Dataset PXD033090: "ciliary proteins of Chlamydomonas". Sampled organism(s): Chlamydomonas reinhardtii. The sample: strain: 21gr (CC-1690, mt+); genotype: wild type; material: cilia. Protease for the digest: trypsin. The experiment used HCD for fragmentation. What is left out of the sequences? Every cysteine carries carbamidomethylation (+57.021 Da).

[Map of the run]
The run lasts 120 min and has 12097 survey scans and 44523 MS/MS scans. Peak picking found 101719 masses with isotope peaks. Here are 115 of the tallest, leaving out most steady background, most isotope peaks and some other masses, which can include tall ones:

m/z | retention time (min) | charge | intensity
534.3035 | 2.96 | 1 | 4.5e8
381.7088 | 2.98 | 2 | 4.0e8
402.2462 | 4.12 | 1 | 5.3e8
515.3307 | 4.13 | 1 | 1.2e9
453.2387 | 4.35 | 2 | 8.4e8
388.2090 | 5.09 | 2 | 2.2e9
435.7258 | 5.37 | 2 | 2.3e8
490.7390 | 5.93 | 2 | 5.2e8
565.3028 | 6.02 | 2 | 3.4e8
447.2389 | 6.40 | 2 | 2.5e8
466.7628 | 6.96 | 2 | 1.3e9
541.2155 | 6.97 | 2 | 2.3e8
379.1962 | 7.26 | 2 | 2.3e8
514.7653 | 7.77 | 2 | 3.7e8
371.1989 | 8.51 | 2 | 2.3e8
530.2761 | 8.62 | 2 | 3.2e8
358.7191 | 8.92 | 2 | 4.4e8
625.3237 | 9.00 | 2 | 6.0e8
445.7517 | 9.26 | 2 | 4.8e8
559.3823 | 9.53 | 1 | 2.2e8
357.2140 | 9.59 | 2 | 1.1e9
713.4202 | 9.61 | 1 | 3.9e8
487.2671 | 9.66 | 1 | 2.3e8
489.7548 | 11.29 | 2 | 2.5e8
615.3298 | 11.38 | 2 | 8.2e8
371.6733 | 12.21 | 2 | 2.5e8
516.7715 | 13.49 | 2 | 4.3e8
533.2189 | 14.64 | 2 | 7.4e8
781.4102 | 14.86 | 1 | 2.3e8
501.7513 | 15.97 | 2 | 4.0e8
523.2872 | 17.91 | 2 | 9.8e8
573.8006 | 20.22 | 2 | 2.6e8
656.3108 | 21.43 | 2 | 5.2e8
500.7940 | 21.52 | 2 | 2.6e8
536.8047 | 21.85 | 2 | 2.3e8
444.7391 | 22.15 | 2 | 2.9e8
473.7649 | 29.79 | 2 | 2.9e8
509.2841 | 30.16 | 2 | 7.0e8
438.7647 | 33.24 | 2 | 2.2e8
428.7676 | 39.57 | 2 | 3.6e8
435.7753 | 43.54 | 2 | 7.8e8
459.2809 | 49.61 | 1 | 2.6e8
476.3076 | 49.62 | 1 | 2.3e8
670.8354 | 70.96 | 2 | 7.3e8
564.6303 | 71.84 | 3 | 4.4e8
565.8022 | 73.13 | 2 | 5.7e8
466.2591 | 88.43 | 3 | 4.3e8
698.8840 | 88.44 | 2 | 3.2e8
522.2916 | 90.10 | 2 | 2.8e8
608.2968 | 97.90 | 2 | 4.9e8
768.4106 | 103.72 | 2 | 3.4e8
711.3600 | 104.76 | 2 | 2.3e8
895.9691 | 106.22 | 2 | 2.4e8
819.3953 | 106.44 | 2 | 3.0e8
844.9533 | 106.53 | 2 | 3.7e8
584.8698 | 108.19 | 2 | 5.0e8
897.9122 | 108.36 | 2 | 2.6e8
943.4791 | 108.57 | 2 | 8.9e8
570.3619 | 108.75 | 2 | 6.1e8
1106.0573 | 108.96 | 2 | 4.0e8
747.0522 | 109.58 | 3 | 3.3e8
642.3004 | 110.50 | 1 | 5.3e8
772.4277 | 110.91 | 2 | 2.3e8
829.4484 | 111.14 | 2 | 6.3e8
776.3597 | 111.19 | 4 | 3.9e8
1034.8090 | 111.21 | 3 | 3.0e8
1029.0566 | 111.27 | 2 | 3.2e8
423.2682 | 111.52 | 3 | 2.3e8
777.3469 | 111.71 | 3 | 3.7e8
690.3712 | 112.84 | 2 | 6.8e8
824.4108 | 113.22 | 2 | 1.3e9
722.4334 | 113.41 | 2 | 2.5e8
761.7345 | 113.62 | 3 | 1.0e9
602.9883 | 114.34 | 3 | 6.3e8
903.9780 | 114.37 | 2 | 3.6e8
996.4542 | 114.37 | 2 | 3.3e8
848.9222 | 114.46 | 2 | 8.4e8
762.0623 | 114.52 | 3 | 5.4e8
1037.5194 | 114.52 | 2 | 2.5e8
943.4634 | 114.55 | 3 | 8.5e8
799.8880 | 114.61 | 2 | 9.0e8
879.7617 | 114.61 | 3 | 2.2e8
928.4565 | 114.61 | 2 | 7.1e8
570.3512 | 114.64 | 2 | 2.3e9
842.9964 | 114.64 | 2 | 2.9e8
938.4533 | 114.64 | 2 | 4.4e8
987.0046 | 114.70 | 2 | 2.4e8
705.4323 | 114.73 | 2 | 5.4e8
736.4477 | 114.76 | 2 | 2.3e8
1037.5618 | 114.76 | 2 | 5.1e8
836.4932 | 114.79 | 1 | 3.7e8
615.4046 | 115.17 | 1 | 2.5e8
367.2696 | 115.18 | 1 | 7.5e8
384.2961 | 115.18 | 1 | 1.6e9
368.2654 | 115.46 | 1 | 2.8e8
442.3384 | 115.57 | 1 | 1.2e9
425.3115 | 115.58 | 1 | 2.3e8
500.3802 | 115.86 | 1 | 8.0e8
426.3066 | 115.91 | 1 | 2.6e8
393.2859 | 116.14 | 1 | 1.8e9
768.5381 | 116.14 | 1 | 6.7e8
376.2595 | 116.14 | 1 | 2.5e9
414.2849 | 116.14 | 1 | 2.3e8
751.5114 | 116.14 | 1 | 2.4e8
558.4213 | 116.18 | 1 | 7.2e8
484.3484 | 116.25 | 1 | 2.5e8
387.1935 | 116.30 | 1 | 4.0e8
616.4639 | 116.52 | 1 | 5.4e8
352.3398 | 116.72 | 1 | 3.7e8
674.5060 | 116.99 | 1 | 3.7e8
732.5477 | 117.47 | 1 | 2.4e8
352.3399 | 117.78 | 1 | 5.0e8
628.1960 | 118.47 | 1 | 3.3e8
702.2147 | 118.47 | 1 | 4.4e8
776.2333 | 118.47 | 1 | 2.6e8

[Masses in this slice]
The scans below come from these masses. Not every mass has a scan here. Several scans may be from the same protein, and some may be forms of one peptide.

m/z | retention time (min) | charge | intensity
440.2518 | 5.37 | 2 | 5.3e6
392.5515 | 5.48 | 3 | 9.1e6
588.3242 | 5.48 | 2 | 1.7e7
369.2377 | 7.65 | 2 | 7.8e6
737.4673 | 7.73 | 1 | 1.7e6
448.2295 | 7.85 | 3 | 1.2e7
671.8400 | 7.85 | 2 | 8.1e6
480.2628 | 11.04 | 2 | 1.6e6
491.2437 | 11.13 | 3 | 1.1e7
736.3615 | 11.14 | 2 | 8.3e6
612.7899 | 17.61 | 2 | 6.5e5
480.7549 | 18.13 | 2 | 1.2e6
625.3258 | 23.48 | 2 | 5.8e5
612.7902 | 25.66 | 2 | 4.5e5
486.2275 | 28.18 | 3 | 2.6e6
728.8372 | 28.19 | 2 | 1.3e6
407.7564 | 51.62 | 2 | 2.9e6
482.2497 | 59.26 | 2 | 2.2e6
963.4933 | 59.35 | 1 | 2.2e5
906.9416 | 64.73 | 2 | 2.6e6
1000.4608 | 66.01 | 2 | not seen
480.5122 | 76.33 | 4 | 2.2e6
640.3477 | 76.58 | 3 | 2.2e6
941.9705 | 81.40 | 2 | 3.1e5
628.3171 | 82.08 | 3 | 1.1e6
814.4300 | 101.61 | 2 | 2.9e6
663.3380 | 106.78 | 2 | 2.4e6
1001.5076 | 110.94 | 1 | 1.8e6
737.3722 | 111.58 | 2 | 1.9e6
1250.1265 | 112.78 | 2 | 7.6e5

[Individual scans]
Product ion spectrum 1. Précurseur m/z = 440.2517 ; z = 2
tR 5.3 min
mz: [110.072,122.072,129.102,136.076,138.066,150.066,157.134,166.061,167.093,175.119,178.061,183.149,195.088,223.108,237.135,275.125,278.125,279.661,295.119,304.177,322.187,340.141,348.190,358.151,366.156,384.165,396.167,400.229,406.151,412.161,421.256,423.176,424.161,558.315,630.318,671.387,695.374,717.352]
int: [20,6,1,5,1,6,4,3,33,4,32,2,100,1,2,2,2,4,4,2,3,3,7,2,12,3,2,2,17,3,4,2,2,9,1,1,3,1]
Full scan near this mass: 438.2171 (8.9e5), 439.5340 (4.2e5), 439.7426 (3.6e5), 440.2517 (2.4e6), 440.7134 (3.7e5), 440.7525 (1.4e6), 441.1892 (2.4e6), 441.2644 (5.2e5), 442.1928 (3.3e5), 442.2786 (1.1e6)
Putative peptide: AIHHVFR - 99%
Peak annotations: 110.072: Imm-H, 157.134: a2, 175.119: y1, 279.661: b5++, 304.177: b3-H2O, 322.187: b3, 348.190: y5++, 421.256: y3, 558.315: b5, 695.374: y5

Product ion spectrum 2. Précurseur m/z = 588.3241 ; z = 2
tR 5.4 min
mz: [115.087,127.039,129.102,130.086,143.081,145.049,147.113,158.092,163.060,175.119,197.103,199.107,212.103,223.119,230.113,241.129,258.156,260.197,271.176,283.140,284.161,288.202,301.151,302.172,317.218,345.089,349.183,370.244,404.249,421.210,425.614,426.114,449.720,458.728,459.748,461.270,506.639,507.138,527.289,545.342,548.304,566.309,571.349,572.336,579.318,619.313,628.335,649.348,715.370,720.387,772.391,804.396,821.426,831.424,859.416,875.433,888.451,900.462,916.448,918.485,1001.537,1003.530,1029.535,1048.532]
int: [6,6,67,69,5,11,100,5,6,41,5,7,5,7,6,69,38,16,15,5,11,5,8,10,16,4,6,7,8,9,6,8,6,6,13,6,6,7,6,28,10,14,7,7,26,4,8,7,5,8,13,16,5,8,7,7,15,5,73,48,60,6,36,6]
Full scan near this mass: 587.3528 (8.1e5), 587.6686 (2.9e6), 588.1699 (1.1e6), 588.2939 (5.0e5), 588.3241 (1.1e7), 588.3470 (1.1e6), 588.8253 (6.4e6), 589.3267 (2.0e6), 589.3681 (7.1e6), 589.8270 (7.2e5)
Putative peptide: TRPTATSGSGLK - 99%
Peak annotations: 129.102: y1-H2O, 130.086: y1-NH3, 147.113: y1, 199.107: int(PT), 241.129: b2-NH3, 258.156: b2, 260.197: y2, 317.218: y3, 349.183: b7-H2O++, 404.249: y4, 421.210: b9-H2O++, 449.720: b10-H2O++, 458.728: b10++, 459.748: y10++, 461.270: y5, 527.289: b5, 548.304: y6, 579.318: precursor-H2O++, 628.335: b6, 649.348: y7, 715.370: b7, 720.387: y8, 772.391: b8, 804.396: y9-NH3, 821.426: y9, 831.424: a9, 859.416: b9, 888.451: a10, 900.462: y10-H2O, 916.448: b10, 918.485: y10, 1001.537: a11, 1029.535: b11

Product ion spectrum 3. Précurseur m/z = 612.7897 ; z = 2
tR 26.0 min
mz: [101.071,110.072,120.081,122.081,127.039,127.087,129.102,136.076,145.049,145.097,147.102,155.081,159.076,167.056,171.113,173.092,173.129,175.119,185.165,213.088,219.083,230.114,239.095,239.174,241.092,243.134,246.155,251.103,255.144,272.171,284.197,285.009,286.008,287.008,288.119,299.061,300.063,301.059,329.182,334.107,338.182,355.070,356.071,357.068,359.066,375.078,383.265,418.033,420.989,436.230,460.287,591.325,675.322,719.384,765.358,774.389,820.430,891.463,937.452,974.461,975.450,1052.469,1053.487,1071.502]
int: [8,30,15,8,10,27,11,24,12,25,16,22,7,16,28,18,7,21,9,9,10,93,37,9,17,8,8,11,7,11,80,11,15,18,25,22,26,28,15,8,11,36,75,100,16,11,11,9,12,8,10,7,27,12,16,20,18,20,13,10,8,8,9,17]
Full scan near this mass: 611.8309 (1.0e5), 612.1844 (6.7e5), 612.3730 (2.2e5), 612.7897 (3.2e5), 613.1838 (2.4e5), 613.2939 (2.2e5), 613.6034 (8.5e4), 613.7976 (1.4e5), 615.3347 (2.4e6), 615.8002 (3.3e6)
Putative peptide: ADM(ox)ATQMATLR - 90%
Peak annotations: 101.071: Imm-Q, 159.076: a2, 175.119: y1, 334.107: b3, 460.287: y4, 591.325: y5, 719.384: y6, 820.430: y7, 891.463: y8

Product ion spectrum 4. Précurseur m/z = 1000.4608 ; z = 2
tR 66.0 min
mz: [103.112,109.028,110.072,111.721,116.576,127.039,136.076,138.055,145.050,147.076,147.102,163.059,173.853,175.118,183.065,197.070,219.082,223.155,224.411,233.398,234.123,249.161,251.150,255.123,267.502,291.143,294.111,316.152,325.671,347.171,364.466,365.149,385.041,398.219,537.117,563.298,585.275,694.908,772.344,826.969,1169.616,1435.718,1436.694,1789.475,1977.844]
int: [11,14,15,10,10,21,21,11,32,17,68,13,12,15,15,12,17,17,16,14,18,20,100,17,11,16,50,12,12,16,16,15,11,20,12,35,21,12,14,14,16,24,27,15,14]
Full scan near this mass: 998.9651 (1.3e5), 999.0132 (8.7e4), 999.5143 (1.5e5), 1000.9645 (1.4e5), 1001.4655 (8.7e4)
Putative peptide: unidentified

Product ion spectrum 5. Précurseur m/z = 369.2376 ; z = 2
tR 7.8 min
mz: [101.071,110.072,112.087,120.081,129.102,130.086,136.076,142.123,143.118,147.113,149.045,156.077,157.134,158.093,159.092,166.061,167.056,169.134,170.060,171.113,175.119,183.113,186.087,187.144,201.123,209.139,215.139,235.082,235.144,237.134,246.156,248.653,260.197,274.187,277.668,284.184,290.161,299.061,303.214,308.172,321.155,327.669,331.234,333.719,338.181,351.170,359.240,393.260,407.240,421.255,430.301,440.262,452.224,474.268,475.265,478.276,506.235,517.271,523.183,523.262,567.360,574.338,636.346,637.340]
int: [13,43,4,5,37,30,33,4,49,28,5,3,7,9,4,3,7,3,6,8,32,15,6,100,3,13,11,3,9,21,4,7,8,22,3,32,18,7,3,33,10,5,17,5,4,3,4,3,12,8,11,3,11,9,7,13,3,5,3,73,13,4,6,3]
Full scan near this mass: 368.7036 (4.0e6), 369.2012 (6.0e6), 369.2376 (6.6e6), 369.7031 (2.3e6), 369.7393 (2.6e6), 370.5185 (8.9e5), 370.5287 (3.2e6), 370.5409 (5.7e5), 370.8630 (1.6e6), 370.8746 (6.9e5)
Putative peptide: AVHVAIK - 99%
Peak annotations: 110.072: Imm-H, 129.102: y1-H2O, 130.086: y1-NH3, 143.118: a2, 147.113: y1, 171.113: b2, 260.197: y2, 284.184: y5++, 290.161: b3-H2O, 308.172: b3, 331.234: y3, 333.719: y6++, 407.240: b4, 421.255: int(HVAI), 430.301: y4, 478.276: b5, 567.360: y5

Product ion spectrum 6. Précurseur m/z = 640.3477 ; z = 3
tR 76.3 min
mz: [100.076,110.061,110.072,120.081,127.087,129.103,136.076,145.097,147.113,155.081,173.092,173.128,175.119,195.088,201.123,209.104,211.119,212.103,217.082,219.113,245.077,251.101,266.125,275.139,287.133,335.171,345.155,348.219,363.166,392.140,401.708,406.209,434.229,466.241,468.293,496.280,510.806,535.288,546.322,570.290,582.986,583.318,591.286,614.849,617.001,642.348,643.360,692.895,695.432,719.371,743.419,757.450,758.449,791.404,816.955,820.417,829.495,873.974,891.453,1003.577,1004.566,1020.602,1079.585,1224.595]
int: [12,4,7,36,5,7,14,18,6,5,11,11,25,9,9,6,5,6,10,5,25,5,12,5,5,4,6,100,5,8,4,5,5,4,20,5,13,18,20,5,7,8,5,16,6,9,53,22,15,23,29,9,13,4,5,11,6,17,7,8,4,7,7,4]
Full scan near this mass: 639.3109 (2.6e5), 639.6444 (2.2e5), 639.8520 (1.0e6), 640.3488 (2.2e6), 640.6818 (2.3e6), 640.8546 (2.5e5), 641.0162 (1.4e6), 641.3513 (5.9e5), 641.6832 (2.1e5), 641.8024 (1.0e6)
Putative peptide: ATGGFTVGHAPLDARPPVR - 99%
Peak annotations: 110.072: Imm-H, 120.081: Imm-F, 145.097: a2, 155.081: b2-H2O, 173.092: b2, 173.128: int(TV-CO), 175.119: y1, 195.088: int(GH), 201.123: int(TV), 209.104: int(HA), 212.103: b3-H2O, 266.125: int(GHA), 287.133: b4, 348.219: y6++, 363.166: int(TGGF), 468.293: y4, 510.806: y9++, 546.322: y10++, 582.986: y17+++, 583.318: y17+++ isotope, 614.849: y11++, 643.360: y12++, 692.895: y13++, 695.432: y6, 743.419: y14++, 816.955: y15++, 873.974: y17++, 1003.577: y9-NH3, 1020.602: y9, 1224.595: b13

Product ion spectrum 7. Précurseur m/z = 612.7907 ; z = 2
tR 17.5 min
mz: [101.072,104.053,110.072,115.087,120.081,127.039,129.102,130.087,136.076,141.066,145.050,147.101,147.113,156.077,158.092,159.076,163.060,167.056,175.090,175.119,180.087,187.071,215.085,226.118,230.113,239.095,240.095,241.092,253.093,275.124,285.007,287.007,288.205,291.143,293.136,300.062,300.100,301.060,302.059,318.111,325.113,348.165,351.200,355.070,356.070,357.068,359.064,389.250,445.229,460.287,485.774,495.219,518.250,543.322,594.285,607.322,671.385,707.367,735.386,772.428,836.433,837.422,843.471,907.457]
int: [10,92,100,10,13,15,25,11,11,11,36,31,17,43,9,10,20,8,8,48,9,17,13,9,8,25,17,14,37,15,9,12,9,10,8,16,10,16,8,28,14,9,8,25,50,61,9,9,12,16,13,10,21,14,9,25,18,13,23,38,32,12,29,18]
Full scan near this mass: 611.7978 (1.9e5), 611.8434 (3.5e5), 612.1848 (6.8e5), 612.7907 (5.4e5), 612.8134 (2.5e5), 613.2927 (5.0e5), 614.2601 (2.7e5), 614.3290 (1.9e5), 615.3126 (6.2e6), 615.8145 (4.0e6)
Putative peptide: ADMATQM(ox)ATLR - 99%
Peak annotations: 101.072: Imm-Q, 104.053: Imm-M, 158.092: y1-NH3, 159.076: a2, 175.119: y1, 187.071: b2, 288.205: y2, 300.100: b3-H2O, 318.111: b3, 389.250: y3, 445.229: y8-H2O++, 460.287: y4, 543.322: y5-CH4SO, 607.322: y5, 671.385: y6-CH4SO, 735.386: y6, 772.428: y7-CH4SO, 836.433: y7, 843.471: y8-CH4SO, 907.457: y8

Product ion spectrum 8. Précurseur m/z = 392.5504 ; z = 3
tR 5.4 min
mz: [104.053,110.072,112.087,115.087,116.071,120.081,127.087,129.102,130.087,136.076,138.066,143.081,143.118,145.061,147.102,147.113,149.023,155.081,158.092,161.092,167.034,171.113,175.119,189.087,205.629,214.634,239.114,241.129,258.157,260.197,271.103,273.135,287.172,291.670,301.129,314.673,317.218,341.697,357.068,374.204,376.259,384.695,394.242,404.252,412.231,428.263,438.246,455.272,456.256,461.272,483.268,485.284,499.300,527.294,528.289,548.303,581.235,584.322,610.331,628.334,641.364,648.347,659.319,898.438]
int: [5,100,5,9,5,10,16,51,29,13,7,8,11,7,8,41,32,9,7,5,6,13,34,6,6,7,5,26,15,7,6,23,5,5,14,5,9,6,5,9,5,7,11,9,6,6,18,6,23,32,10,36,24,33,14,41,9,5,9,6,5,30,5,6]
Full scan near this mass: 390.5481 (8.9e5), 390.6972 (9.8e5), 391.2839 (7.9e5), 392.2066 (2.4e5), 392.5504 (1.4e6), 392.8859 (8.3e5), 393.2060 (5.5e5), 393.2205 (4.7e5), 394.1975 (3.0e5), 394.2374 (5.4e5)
Same neutral mass as scan 2, at another charge and at about the same time. Shared peaks include that scan's b2, b5, y1, y2, y3, y4, y5 and y6.
Putative peptide: TRPTATSGSGLK - 99%
Peak annotations: 112.087: Imm-R-NH3, 129.102: y1-H2O, 130.087: y1-NH3, 147.113: y1, 241.129: b2-NH3, 258.157: b2, 260.197: y2, 314.673: b6++, 317.218: y3, 404.252: y4, 428.263: a4, 438.246: b4-H2O, 456.256: b4, 461.272: y5, 499.300: a5, 527.294: b5, 548.303: y6, 610.331: b6-H2O, 898.438: b10-H2O

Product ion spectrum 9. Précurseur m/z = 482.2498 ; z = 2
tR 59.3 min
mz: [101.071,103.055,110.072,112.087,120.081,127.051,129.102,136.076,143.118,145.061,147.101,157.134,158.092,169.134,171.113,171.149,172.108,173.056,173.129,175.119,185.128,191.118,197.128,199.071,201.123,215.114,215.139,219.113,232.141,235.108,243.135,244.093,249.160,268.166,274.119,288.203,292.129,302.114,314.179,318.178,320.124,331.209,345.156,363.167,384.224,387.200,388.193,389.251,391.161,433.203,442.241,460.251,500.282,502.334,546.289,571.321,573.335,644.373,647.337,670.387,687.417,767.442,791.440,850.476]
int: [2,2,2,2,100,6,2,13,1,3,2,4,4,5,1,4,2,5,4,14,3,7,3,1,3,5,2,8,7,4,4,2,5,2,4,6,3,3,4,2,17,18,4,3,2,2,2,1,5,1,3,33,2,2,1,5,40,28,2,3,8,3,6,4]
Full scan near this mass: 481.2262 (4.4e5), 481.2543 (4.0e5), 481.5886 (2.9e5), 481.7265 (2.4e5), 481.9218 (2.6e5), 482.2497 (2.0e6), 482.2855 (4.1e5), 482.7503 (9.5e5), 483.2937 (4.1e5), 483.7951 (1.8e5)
Putative peptide: GDFAIEVGR - 99%
Peak annotations: 112.087: Imm-R-NH3, 120.081: Imm-F, 145.061: a2, 157.134: int(AI-CO), 158.092: y1-NH3, 173.056: b2, 175.119: y1, 185.128: int(AI), 191.118: int(FA-CO), 215.114: y2-NH3, 215.139: int(IE-CO), 219.113: int(FA), 232.141: y2, 243.135: int(IE), 292.129: a3, 302.114: b3-H2O, 314.179: y3-NH3, 320.124: b3, 331.209: y3, 363.167: a4, 391.161: b4, 442.241: y4-H2O, 460.251: y4, 573.335: y5, 644.373: y6, 791.440: y7

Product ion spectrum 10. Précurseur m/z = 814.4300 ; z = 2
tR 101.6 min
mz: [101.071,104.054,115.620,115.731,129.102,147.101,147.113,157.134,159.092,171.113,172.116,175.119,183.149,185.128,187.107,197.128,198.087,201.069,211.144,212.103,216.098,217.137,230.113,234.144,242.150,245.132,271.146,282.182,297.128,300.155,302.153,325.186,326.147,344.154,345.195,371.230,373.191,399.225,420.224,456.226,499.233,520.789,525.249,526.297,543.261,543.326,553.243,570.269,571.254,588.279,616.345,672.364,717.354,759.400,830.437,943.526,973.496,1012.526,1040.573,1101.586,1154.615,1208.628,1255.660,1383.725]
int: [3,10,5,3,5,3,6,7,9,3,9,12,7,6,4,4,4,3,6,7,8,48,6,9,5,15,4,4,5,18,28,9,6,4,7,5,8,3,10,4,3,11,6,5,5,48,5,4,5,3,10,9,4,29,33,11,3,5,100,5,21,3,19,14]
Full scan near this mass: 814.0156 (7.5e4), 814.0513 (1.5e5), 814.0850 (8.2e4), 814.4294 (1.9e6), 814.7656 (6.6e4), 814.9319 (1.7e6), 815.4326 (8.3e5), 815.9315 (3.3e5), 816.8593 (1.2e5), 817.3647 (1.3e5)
Putative peptide: MIGATNPLASEPGTIR - 99%
Peak annotations: 104.054: Imm-M, 157.134: int(LA-CO), 171.113: int(IG), 175.119: y1, 183.149: int(PL-CO), 185.128: int(LA), 198.087: int(TN-H2O), 211.144: int(PL), 212.103: int(NP), 216.098: int(TN), 217.137: a2, 230.113: int(GAT), 242.150: int(IGA), 245.132: b2, 282.182: int(PLA), 302.153: b3, 325.186: int(NPL), 344.154: int(GATN), 345.195: a4, 373.191: b4, 456.226: b5-H2O, 520.789: y10++, 526.297: y5-NH3, 543.326: y5, 570.269: b6-H2O, 571.254: b6-NH3, 588.279: b6, 672.364: y6, 759.400: y7, 830.437: y8, 943.526: y9, 1040.573: y10, 1154.615: y11, 1255.660: y12, 1383.725: y14

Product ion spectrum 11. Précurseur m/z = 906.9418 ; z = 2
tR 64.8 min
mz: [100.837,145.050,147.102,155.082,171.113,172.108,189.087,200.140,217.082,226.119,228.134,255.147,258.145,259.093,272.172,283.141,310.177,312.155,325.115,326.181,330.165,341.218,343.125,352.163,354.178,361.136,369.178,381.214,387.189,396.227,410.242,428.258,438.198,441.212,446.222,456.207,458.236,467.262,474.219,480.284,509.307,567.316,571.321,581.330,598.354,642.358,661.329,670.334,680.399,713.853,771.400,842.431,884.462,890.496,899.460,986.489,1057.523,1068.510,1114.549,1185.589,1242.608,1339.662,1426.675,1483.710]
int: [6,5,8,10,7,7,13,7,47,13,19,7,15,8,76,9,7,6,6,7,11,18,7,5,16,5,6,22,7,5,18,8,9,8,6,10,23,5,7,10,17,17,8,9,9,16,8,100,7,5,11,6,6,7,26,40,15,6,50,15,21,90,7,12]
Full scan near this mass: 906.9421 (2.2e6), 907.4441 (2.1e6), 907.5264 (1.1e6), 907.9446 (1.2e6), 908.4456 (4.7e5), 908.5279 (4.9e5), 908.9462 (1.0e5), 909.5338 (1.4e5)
Putative peptide: SELGSPGAGASGAEALGEPR - 99%
Peak annotations: 155.082: int(PG), 171.113: int(LG), 189.087: a2, 217.082: b2, 226.119: int(PGA), 255.147: y2-NH3, 258.145: int(LGS), 272.172: y2, 283.141: int(PGAG), 312.155: b3-H2O, 330.165: b3, 354.178: int(PGAGA), 369.178: b4-H2O, 387.189: b4, 441.212: y4-NH3, 446.222: a5, 456.207: b5-H2O, 458.236: y4, 474.219: b5, 571.321: y5, 642.358: y6, 661.329: y15-H2O++, 670.334: y15++, 713.853: y16++, 771.400: y7, 842.431: y8, 899.460: y9, 986.489: y10, 1057.523: y11, 1114.549: y12, 1185.589: y13, 1242.608: y14, 1339.662: y15, 1483.710: y17

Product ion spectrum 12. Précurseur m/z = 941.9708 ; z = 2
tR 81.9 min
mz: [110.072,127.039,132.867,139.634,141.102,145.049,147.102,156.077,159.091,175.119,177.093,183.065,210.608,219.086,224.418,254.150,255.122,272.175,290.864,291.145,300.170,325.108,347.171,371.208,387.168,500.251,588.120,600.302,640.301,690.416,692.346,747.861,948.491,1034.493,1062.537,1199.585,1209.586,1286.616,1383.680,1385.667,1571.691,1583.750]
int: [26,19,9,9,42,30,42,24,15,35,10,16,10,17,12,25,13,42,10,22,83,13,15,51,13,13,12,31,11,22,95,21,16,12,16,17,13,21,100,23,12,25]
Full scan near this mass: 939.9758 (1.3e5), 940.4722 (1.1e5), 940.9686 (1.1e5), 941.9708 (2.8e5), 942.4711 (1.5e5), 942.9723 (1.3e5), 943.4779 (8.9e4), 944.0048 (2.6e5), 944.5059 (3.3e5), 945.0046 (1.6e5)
Putative peptide: IWAEPSHNEETLSTLR - 99%
Peak annotations: 110.072: Imm-H, 159.091: Imm-W, 175.119: y1, 272.175: a2, 300.170: b2, 371.208: b3, 387.168: int(WAE), 500.251: b4, 600.302: y10++, 690.416: y6, 692.346: y12++, 747.861: b13++, 948.491: y8, 1062.537: y9, 1199.585: y10, 1286.616: y11, 1383.680: y12, 1583.750: y14

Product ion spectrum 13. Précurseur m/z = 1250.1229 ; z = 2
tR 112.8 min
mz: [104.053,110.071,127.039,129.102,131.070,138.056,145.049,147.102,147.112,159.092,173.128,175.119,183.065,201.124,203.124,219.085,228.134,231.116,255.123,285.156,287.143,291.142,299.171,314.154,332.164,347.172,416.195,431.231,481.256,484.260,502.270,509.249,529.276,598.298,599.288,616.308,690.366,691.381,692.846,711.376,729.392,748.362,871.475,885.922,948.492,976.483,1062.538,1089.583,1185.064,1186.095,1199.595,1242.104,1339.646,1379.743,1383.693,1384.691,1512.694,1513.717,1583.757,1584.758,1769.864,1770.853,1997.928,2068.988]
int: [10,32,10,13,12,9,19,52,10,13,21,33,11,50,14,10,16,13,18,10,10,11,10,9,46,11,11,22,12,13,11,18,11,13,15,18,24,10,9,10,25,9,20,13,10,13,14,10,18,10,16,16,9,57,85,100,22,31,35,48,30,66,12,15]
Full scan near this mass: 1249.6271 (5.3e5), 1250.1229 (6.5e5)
Putative peptide: TVMVANIWAEPSHNEETLSTLR isolated at M+1 - 99%
Peak annotations: 104.053: Imm-M, 110.071: Imm-H, 159.092: Imm-W, 173.128: a2, 175.119: y1, 201.124: b2, 285.156: int(VAN), 299.171: int(ANI), 314.154: b3-H2O, 332.164: b3, 416.195: int(MVAN), 431.231: b4, 484.260: b5-H2O, 502.270: b5, 598.298: b6-H2O, 599.288: b6-NH3, 616.308: b6, 711.376: b7-H2O, 729.392: b7, 748.362: y13-NH3++, 948.492: y8, 1062.538: y9, 1199.595: y10, 1383.693: y12, 1384.691: y12 isotope, 1583.757: y14, 1584.758: y14 isotope, 1769.864: y15, 1770.853: y15 isotope

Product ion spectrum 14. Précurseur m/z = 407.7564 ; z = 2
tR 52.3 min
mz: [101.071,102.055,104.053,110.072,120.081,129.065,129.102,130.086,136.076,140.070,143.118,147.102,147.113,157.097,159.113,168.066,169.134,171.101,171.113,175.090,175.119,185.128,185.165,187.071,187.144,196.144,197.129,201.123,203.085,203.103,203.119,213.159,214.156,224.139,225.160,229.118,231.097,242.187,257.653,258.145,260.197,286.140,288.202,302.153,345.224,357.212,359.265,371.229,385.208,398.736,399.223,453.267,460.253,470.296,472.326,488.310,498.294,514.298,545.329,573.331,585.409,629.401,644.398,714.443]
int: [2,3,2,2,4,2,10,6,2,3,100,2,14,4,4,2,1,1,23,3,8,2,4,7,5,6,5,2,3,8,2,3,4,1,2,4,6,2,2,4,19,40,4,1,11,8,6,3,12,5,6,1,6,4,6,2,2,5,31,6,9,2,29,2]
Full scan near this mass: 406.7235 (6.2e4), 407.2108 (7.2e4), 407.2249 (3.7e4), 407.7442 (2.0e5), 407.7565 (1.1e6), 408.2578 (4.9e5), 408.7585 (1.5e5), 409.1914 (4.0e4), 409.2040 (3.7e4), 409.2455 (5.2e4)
Putative peptide: GLVGEVIK - 90% / LGVGEVIK - 10%
Different peptides fit this precursor.
Peak annotations, assuming the first: 102.055: Imm-E, 129.102: y1-H2O, 130.086: y1-NH3, 143.118: a2, 147.113: y1, 157.097: int(VG), 171.113: b2, 185.165: int(LV-CO), 187.071: int(GE), 201.123: int(EV-CO), 213.159: int(LV), 229.118: int(EV), 242.187: a3, 260.197: y2, 286.140: int(VGE), 359.265: y3, 385.208: int(VGEV), 399.223: int(LVGE), 470.296: y4-H2O, 488.310: y4, 545.329: y5, 644.398: y6

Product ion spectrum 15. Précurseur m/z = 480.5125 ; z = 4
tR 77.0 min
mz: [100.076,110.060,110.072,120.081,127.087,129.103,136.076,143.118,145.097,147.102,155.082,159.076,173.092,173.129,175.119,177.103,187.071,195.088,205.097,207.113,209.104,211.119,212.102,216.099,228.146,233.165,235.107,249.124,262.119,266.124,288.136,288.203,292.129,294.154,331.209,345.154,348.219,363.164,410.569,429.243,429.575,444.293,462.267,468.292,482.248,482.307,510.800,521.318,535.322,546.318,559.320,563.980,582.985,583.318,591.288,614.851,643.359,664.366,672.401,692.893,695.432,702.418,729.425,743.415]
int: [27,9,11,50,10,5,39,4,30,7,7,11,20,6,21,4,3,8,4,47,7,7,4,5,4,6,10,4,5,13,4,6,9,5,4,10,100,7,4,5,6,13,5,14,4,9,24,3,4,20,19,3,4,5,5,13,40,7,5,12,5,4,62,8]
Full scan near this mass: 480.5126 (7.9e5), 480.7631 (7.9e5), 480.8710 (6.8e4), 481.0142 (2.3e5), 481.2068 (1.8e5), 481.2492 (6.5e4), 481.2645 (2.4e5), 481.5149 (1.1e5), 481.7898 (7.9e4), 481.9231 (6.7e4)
Same neutral mass as scan 6, at another charge. The peaks in common include that scan's y6++, y9++, y10++, y11++, y12++, y13++, y14++ and y17+++.
Putative peptide: ATGGFTVGHAPLDARPPVR - 99%
Peak annotations: 110.072: Imm-H, 120.081: Imm-F, 145.097: a2, 155.082: b2-H2O, 159.076: int(TG), 173.092: b2, 175.119: y1, 177.103: int(GF-CO), 187.071: int(DA), 195.088: int(GH), 205.097: int(GF), 209.104: int(HA), 212.102: b3-H2O, 216.099: int(TGG), 228.146: int(AR), 249.124: int(FT), 262.119: int(GGF), 266.124: int(GHA), 294.154: int(VGH), 348.219: y6++, 363.164: int(TGGF), 429.243: y12+++, 429.575: y12+++ isotope, 468.292: y4, 510.800: y9++, 546.318: y10++, 563.980: y16+++, 582.985: y17+++, 583.318: y17+++ isotope, 614.851: y11++, 643.359: y12++, 692.893: y13++, 695.432: y6, 743.415: y14++

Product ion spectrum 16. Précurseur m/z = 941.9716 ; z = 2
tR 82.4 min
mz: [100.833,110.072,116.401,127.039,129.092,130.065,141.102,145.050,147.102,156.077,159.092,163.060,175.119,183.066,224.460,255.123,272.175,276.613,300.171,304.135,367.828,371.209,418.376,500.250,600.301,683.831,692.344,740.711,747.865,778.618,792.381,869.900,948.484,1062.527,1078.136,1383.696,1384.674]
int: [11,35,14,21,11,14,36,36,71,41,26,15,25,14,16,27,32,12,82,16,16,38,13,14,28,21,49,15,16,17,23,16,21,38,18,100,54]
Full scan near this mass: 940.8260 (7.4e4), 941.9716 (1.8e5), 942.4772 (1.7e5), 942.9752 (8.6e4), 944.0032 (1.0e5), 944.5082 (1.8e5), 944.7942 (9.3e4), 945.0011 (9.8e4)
The same precursor as scan 12. Shared peaks include scan 12's b3, b4, y1, y8, y9, y10++, y12 and y12++.
Putative peptide: IWAEPSHNEETLSTLR - 90%
Peak annotations: 110.072: Imm-H, 159.092: Imm-W, 175.119: y1, 272.175: a2, 300.171: b2, 371.209: b3, 500.250: b4, 600.301: y10++, 683.831: y12-NH3++, 692.344: y12++, 747.865: y13-H2O++, 792.381: y14++, 948.484: y8, 1062.527: y9, 1383.696: y12

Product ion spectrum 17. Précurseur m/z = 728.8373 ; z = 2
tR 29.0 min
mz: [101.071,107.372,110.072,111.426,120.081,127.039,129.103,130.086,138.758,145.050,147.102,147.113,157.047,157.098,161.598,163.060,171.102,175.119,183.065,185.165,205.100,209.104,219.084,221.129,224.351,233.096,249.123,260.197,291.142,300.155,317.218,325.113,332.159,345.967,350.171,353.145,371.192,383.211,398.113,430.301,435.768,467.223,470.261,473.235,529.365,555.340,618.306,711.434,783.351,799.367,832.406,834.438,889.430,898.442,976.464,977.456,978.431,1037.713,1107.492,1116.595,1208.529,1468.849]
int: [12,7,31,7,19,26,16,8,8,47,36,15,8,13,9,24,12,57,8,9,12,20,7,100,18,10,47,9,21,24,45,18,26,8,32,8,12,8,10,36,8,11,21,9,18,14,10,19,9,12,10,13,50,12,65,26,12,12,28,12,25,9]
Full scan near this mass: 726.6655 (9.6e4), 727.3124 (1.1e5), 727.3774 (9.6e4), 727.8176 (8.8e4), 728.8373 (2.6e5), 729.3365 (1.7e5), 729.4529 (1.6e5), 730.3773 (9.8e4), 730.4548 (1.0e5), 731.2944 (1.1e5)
Putative peptide: TFTMSGGGTAYAHR - 99%
Peak annotations: 110.072: Imm-H, 120.081: Imm-F, 175.119: y1, 221.129: a2, 249.123: b2, 332.159: b3-H2O, 350.171: b3, 383.211: y3, 832.406: y8, 889.430: y9, 976.464: y10, 1107.492: y11, 1208.529: y12

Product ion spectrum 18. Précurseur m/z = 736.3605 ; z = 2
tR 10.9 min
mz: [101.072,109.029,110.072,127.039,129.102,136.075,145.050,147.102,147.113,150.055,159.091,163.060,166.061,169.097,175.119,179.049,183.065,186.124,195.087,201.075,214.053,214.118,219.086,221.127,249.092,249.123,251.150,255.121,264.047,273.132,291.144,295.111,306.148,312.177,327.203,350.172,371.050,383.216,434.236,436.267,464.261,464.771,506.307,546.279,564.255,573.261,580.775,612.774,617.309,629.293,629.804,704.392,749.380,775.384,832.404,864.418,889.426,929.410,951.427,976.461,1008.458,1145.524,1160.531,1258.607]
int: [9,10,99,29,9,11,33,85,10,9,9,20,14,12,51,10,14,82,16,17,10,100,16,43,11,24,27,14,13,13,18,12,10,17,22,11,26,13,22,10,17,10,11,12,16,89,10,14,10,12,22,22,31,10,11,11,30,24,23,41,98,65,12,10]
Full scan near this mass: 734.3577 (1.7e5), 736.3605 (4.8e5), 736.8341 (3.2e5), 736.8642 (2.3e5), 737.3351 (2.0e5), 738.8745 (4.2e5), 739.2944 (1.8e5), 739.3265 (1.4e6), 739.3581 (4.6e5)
Putative peptide: NVIHGSDSVESATR - 99%
Peak annotations: 110.072: Imm-H, 175.119: y1, 186.124: a2, 195.087: int(HG), 214.118: b2, 251.150: int(IH), 327.203: b3, 434.236: y4, 436.267: a4, 464.261: b4, 564.255: y11-H2O++, 573.261: y11++, 629.804: y12++, 749.380: y7, 951.427: y9, 1008.458: y10, 1145.524: y11, 1258.607: y12

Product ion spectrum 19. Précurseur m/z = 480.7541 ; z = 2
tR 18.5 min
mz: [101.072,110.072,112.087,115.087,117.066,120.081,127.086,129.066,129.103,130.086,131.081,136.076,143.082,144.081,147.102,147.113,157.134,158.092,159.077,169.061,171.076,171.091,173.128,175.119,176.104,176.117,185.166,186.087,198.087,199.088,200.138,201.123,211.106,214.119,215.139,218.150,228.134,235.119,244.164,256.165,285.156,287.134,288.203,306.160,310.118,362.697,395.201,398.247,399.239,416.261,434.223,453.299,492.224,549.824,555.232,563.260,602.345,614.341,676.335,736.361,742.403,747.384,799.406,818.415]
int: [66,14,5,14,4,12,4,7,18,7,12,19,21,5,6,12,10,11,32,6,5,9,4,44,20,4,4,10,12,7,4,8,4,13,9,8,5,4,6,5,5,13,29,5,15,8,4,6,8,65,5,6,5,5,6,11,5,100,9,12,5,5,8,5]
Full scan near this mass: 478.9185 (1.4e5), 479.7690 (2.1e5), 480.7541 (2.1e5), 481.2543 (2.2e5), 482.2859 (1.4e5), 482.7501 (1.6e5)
Putative peptide: AAAALAGEMR - 90%
Peak annotations: 112.087: Imm-R-NH3, 115.087: a2, 143.082: b2, 158.092: y1-NH3, 175.119: y1, 214.119: b3, 285.156: b4, 306.160: y2, 492.224: y4, 563.260: y5, 676.335: y6, 747.384: y7, 818.415: y8

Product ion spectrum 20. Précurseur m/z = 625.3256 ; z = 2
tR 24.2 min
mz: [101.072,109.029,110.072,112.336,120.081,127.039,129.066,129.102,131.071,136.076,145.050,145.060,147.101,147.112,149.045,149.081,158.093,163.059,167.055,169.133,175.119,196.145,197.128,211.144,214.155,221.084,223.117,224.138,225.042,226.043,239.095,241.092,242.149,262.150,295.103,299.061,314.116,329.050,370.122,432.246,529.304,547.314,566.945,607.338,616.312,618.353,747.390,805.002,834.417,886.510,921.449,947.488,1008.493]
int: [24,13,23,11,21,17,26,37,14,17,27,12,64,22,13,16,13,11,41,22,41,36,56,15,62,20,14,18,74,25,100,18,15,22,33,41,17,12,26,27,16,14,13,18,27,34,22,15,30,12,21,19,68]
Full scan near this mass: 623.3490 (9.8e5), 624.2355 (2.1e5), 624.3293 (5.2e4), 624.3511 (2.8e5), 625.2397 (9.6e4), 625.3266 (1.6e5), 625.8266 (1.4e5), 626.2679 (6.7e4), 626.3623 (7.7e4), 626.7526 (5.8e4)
Putative peptide: QISSSEATALSR - 99%
Peak annotations: 101.072: a1, 158.093: y1-NH3, 175.119: y1, 214.155: a2, 224.138: b2-H2O, 242.149: b2, 262.150: y2, 529.304: y5-H2O, 547.314: y5, 616.312: precursor-H2O++, 618.353: y6, 747.390: y7, 834.417: y8, 921.449: y9, 1008.493: y10

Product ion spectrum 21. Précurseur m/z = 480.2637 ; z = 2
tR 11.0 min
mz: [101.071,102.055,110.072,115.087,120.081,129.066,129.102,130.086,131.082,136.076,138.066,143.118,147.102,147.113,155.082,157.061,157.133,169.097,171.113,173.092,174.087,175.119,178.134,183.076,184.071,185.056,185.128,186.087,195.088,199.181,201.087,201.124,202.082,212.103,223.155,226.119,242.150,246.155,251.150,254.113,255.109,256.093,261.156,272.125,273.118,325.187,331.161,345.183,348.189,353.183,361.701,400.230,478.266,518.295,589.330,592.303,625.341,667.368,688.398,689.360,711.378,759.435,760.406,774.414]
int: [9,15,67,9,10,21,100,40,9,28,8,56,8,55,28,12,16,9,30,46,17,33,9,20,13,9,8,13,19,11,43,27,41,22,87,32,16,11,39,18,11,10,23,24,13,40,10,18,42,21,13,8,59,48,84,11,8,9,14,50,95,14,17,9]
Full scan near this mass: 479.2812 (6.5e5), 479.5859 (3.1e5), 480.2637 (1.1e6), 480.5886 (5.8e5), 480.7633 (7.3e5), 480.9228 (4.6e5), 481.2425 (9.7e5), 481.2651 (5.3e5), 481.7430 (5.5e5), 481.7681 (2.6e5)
Putative peptide: EAAVAGLSNK - 99%
Peak annotations: 102.055: a1, 129.102: y1-H2O, 130.086: y1-NH3, 147.113: y1, 173.092: a2, 183.076: b2-H2O, 201.087: b2, 242.150: int(AAV), 254.113: b3-H2O, 261.156: y2, 272.125: b3, 331.161: y3-NH3, 348.189: y3, 353.183: b4-H2O, 518.295: y5, 589.330: y6, 688.398: y7, 759.435: y8

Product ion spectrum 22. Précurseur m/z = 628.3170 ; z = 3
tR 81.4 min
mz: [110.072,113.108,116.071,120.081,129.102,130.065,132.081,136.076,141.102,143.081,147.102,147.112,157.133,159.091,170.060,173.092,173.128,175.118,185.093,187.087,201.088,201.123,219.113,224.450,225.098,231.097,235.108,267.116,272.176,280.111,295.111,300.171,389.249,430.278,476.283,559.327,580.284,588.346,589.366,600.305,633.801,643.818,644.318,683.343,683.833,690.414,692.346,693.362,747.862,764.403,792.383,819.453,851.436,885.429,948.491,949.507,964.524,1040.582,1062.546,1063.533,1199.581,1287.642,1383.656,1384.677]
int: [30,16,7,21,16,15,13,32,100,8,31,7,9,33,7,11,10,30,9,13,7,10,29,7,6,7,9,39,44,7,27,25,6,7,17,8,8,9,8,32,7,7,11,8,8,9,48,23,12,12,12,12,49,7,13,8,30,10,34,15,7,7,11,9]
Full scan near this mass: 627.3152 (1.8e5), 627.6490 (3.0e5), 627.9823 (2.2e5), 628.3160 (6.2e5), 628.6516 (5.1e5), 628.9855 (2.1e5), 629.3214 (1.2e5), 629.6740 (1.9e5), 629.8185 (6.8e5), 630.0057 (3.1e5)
Same neutral mass as scan 16, at another charge. Recurring here: that scan's b2, y1, y8, y9, y10++, y12++ and y14++.
Putative peptide: IWAEPSHNEETLSTLR - 99%
Peak annotations: 110.072: Imm-H, 159.091: Imm-W, 175.118: y1, 272.176: a2, 300.171: b2, 389.249: y3, 476.283: y4, 589.366: y5, 600.305: y10++, 643.818: y11++, 644.318: y11++ isotope, 683.343: y12-H2O++, 683.833: y12-NH3++, 690.414: y6, 692.346: y12++, 747.862: y13-H2O++, 792.383: y14++, 819.453: y7, 885.429: y15++, 948.491: y8, 1062.546: y9, 1199.581: y10

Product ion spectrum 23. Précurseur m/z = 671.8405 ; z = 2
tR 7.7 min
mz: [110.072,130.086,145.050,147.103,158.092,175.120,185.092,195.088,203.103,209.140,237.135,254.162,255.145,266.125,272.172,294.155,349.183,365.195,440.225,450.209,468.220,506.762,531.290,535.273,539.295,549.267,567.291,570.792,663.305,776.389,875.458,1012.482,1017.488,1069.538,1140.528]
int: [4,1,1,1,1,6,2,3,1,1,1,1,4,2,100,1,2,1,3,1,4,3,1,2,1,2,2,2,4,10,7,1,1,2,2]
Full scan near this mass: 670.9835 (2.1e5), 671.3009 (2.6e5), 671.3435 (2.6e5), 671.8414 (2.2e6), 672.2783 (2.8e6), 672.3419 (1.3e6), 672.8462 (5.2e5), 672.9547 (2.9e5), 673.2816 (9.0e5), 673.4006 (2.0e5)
Putative peptide: TTAGHVLNAESSR - 99%
Peak annotations: 110.072: Imm-H, 158.092: y1-NH3, 175.120: y1, 185.092: b2-H2O, 203.103: b2, 266.125: int(AGH), 294.155: int(GHV), 349.183: y3, 365.195: int(AGHV), 440.225: a5, 450.209: b5-H2O, 468.220: b5, 506.762: y9++, 535.273: y10++, 539.295: a6, 549.267: y5, 567.291: b6, 570.792: y11++, 663.305: y6, 776.389: y7, 875.458: y8, 1069.538: y10

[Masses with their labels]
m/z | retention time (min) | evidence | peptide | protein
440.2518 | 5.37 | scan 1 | AIHHVFR | KLP1
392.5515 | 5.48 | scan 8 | TRPTATSGSGLK | KLP1
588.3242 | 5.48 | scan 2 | TRPTATSGSGLK | KLP1
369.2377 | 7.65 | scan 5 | AVHVAIK | KLP1
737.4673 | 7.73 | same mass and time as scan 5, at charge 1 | AVHVAIK | KLP1
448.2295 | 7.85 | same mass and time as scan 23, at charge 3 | TTAGHVLNAESSR | KLP1
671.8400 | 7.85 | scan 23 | TTAGHVLNAESSR | KLP1
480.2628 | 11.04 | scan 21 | EAAVAGLSNK | Leucine zipper transcription factor-like protein 1 (D5LAZ0)
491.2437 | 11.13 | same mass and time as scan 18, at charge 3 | NVIHGSDSVESATR | Nucleoside diphosphate kinase (A8J9H8)
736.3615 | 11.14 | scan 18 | NVIHGSDSVESATR | Nucleoside diphosphate kinase (A8J9H8)
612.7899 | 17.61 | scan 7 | ADMATQM(ox)ATLR | KLP1
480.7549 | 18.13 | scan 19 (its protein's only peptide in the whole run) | AAAALAGEMR | SAM domain-containing protein (A0A2K3D549) (rests on one peptide)
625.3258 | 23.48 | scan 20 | QISSSEATALSR | Leucine zipper transcription factor-like protein 1 (D5LAZ0)
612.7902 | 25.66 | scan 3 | ADM(ox)ATQMATLR | KLP1
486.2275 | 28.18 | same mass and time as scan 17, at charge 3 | TFTMSGGGTAYAHR | KLP1
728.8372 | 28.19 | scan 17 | TFTMSGGGTAYAHR | KLP1
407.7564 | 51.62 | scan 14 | GLVGEVIK | Nucleoside diphosphate kinase (A8J9H8)
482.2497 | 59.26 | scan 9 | GDFAIEVGR | Nucleoside diphosphate kinase (A8J9H8)
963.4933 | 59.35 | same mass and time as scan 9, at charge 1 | GDFAIEVGR | Nucleoside diphosphate kinase (A8J9H8)
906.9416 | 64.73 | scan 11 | SELGSPGAGASGAEALGEPR | KLP1
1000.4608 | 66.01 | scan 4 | unlabelled | -
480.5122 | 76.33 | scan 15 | ATGGFTVGHAPLDARPPVR | KLP1
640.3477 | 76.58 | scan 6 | ATGGFTVGHAPLDARPPVR | KLP1
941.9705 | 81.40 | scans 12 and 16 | IWAEPSHNEETLSTLR | KLP1
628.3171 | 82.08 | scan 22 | IWAEPSHNEETLSTLR | KLP1
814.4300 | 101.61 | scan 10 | MIGATNPLASEPGTIR | Nucleoside diphosphate kinase (A8J9H8)
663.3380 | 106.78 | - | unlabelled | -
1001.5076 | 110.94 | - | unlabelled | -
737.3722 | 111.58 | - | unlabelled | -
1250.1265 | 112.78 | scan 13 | TVMVANIWAEPSHNEETLSTLR isolated at M+1 | KLP1

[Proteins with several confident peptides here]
- Scans 1, 2, 3, 5, 6, 7, 8, 11, 12, 13, 15, 16, 17, 22 and 23: 10 peptides of Kinesin-like protein KLP1 (KLP1, P46870). These scans cover residues 12-23, 98-111, 117-123, 199-211, 306-327, 424-441 and 470-508 of its 776 residues.
- Scans 9, 10, 14 and 18: 4 peptides of Nucleoside diphosphate kinase (CHLRE_16g650550v5, A8J9H8). These scans cover residues 18-25 and 89-127 of its 150 residues.
- Scans 20 and 21: 2 peptides of Leucine zipper transcription factor-like protein 1 (182390m, D5LAZ0). These scans cover residues 113-124 and 213-222 of its 326 residues.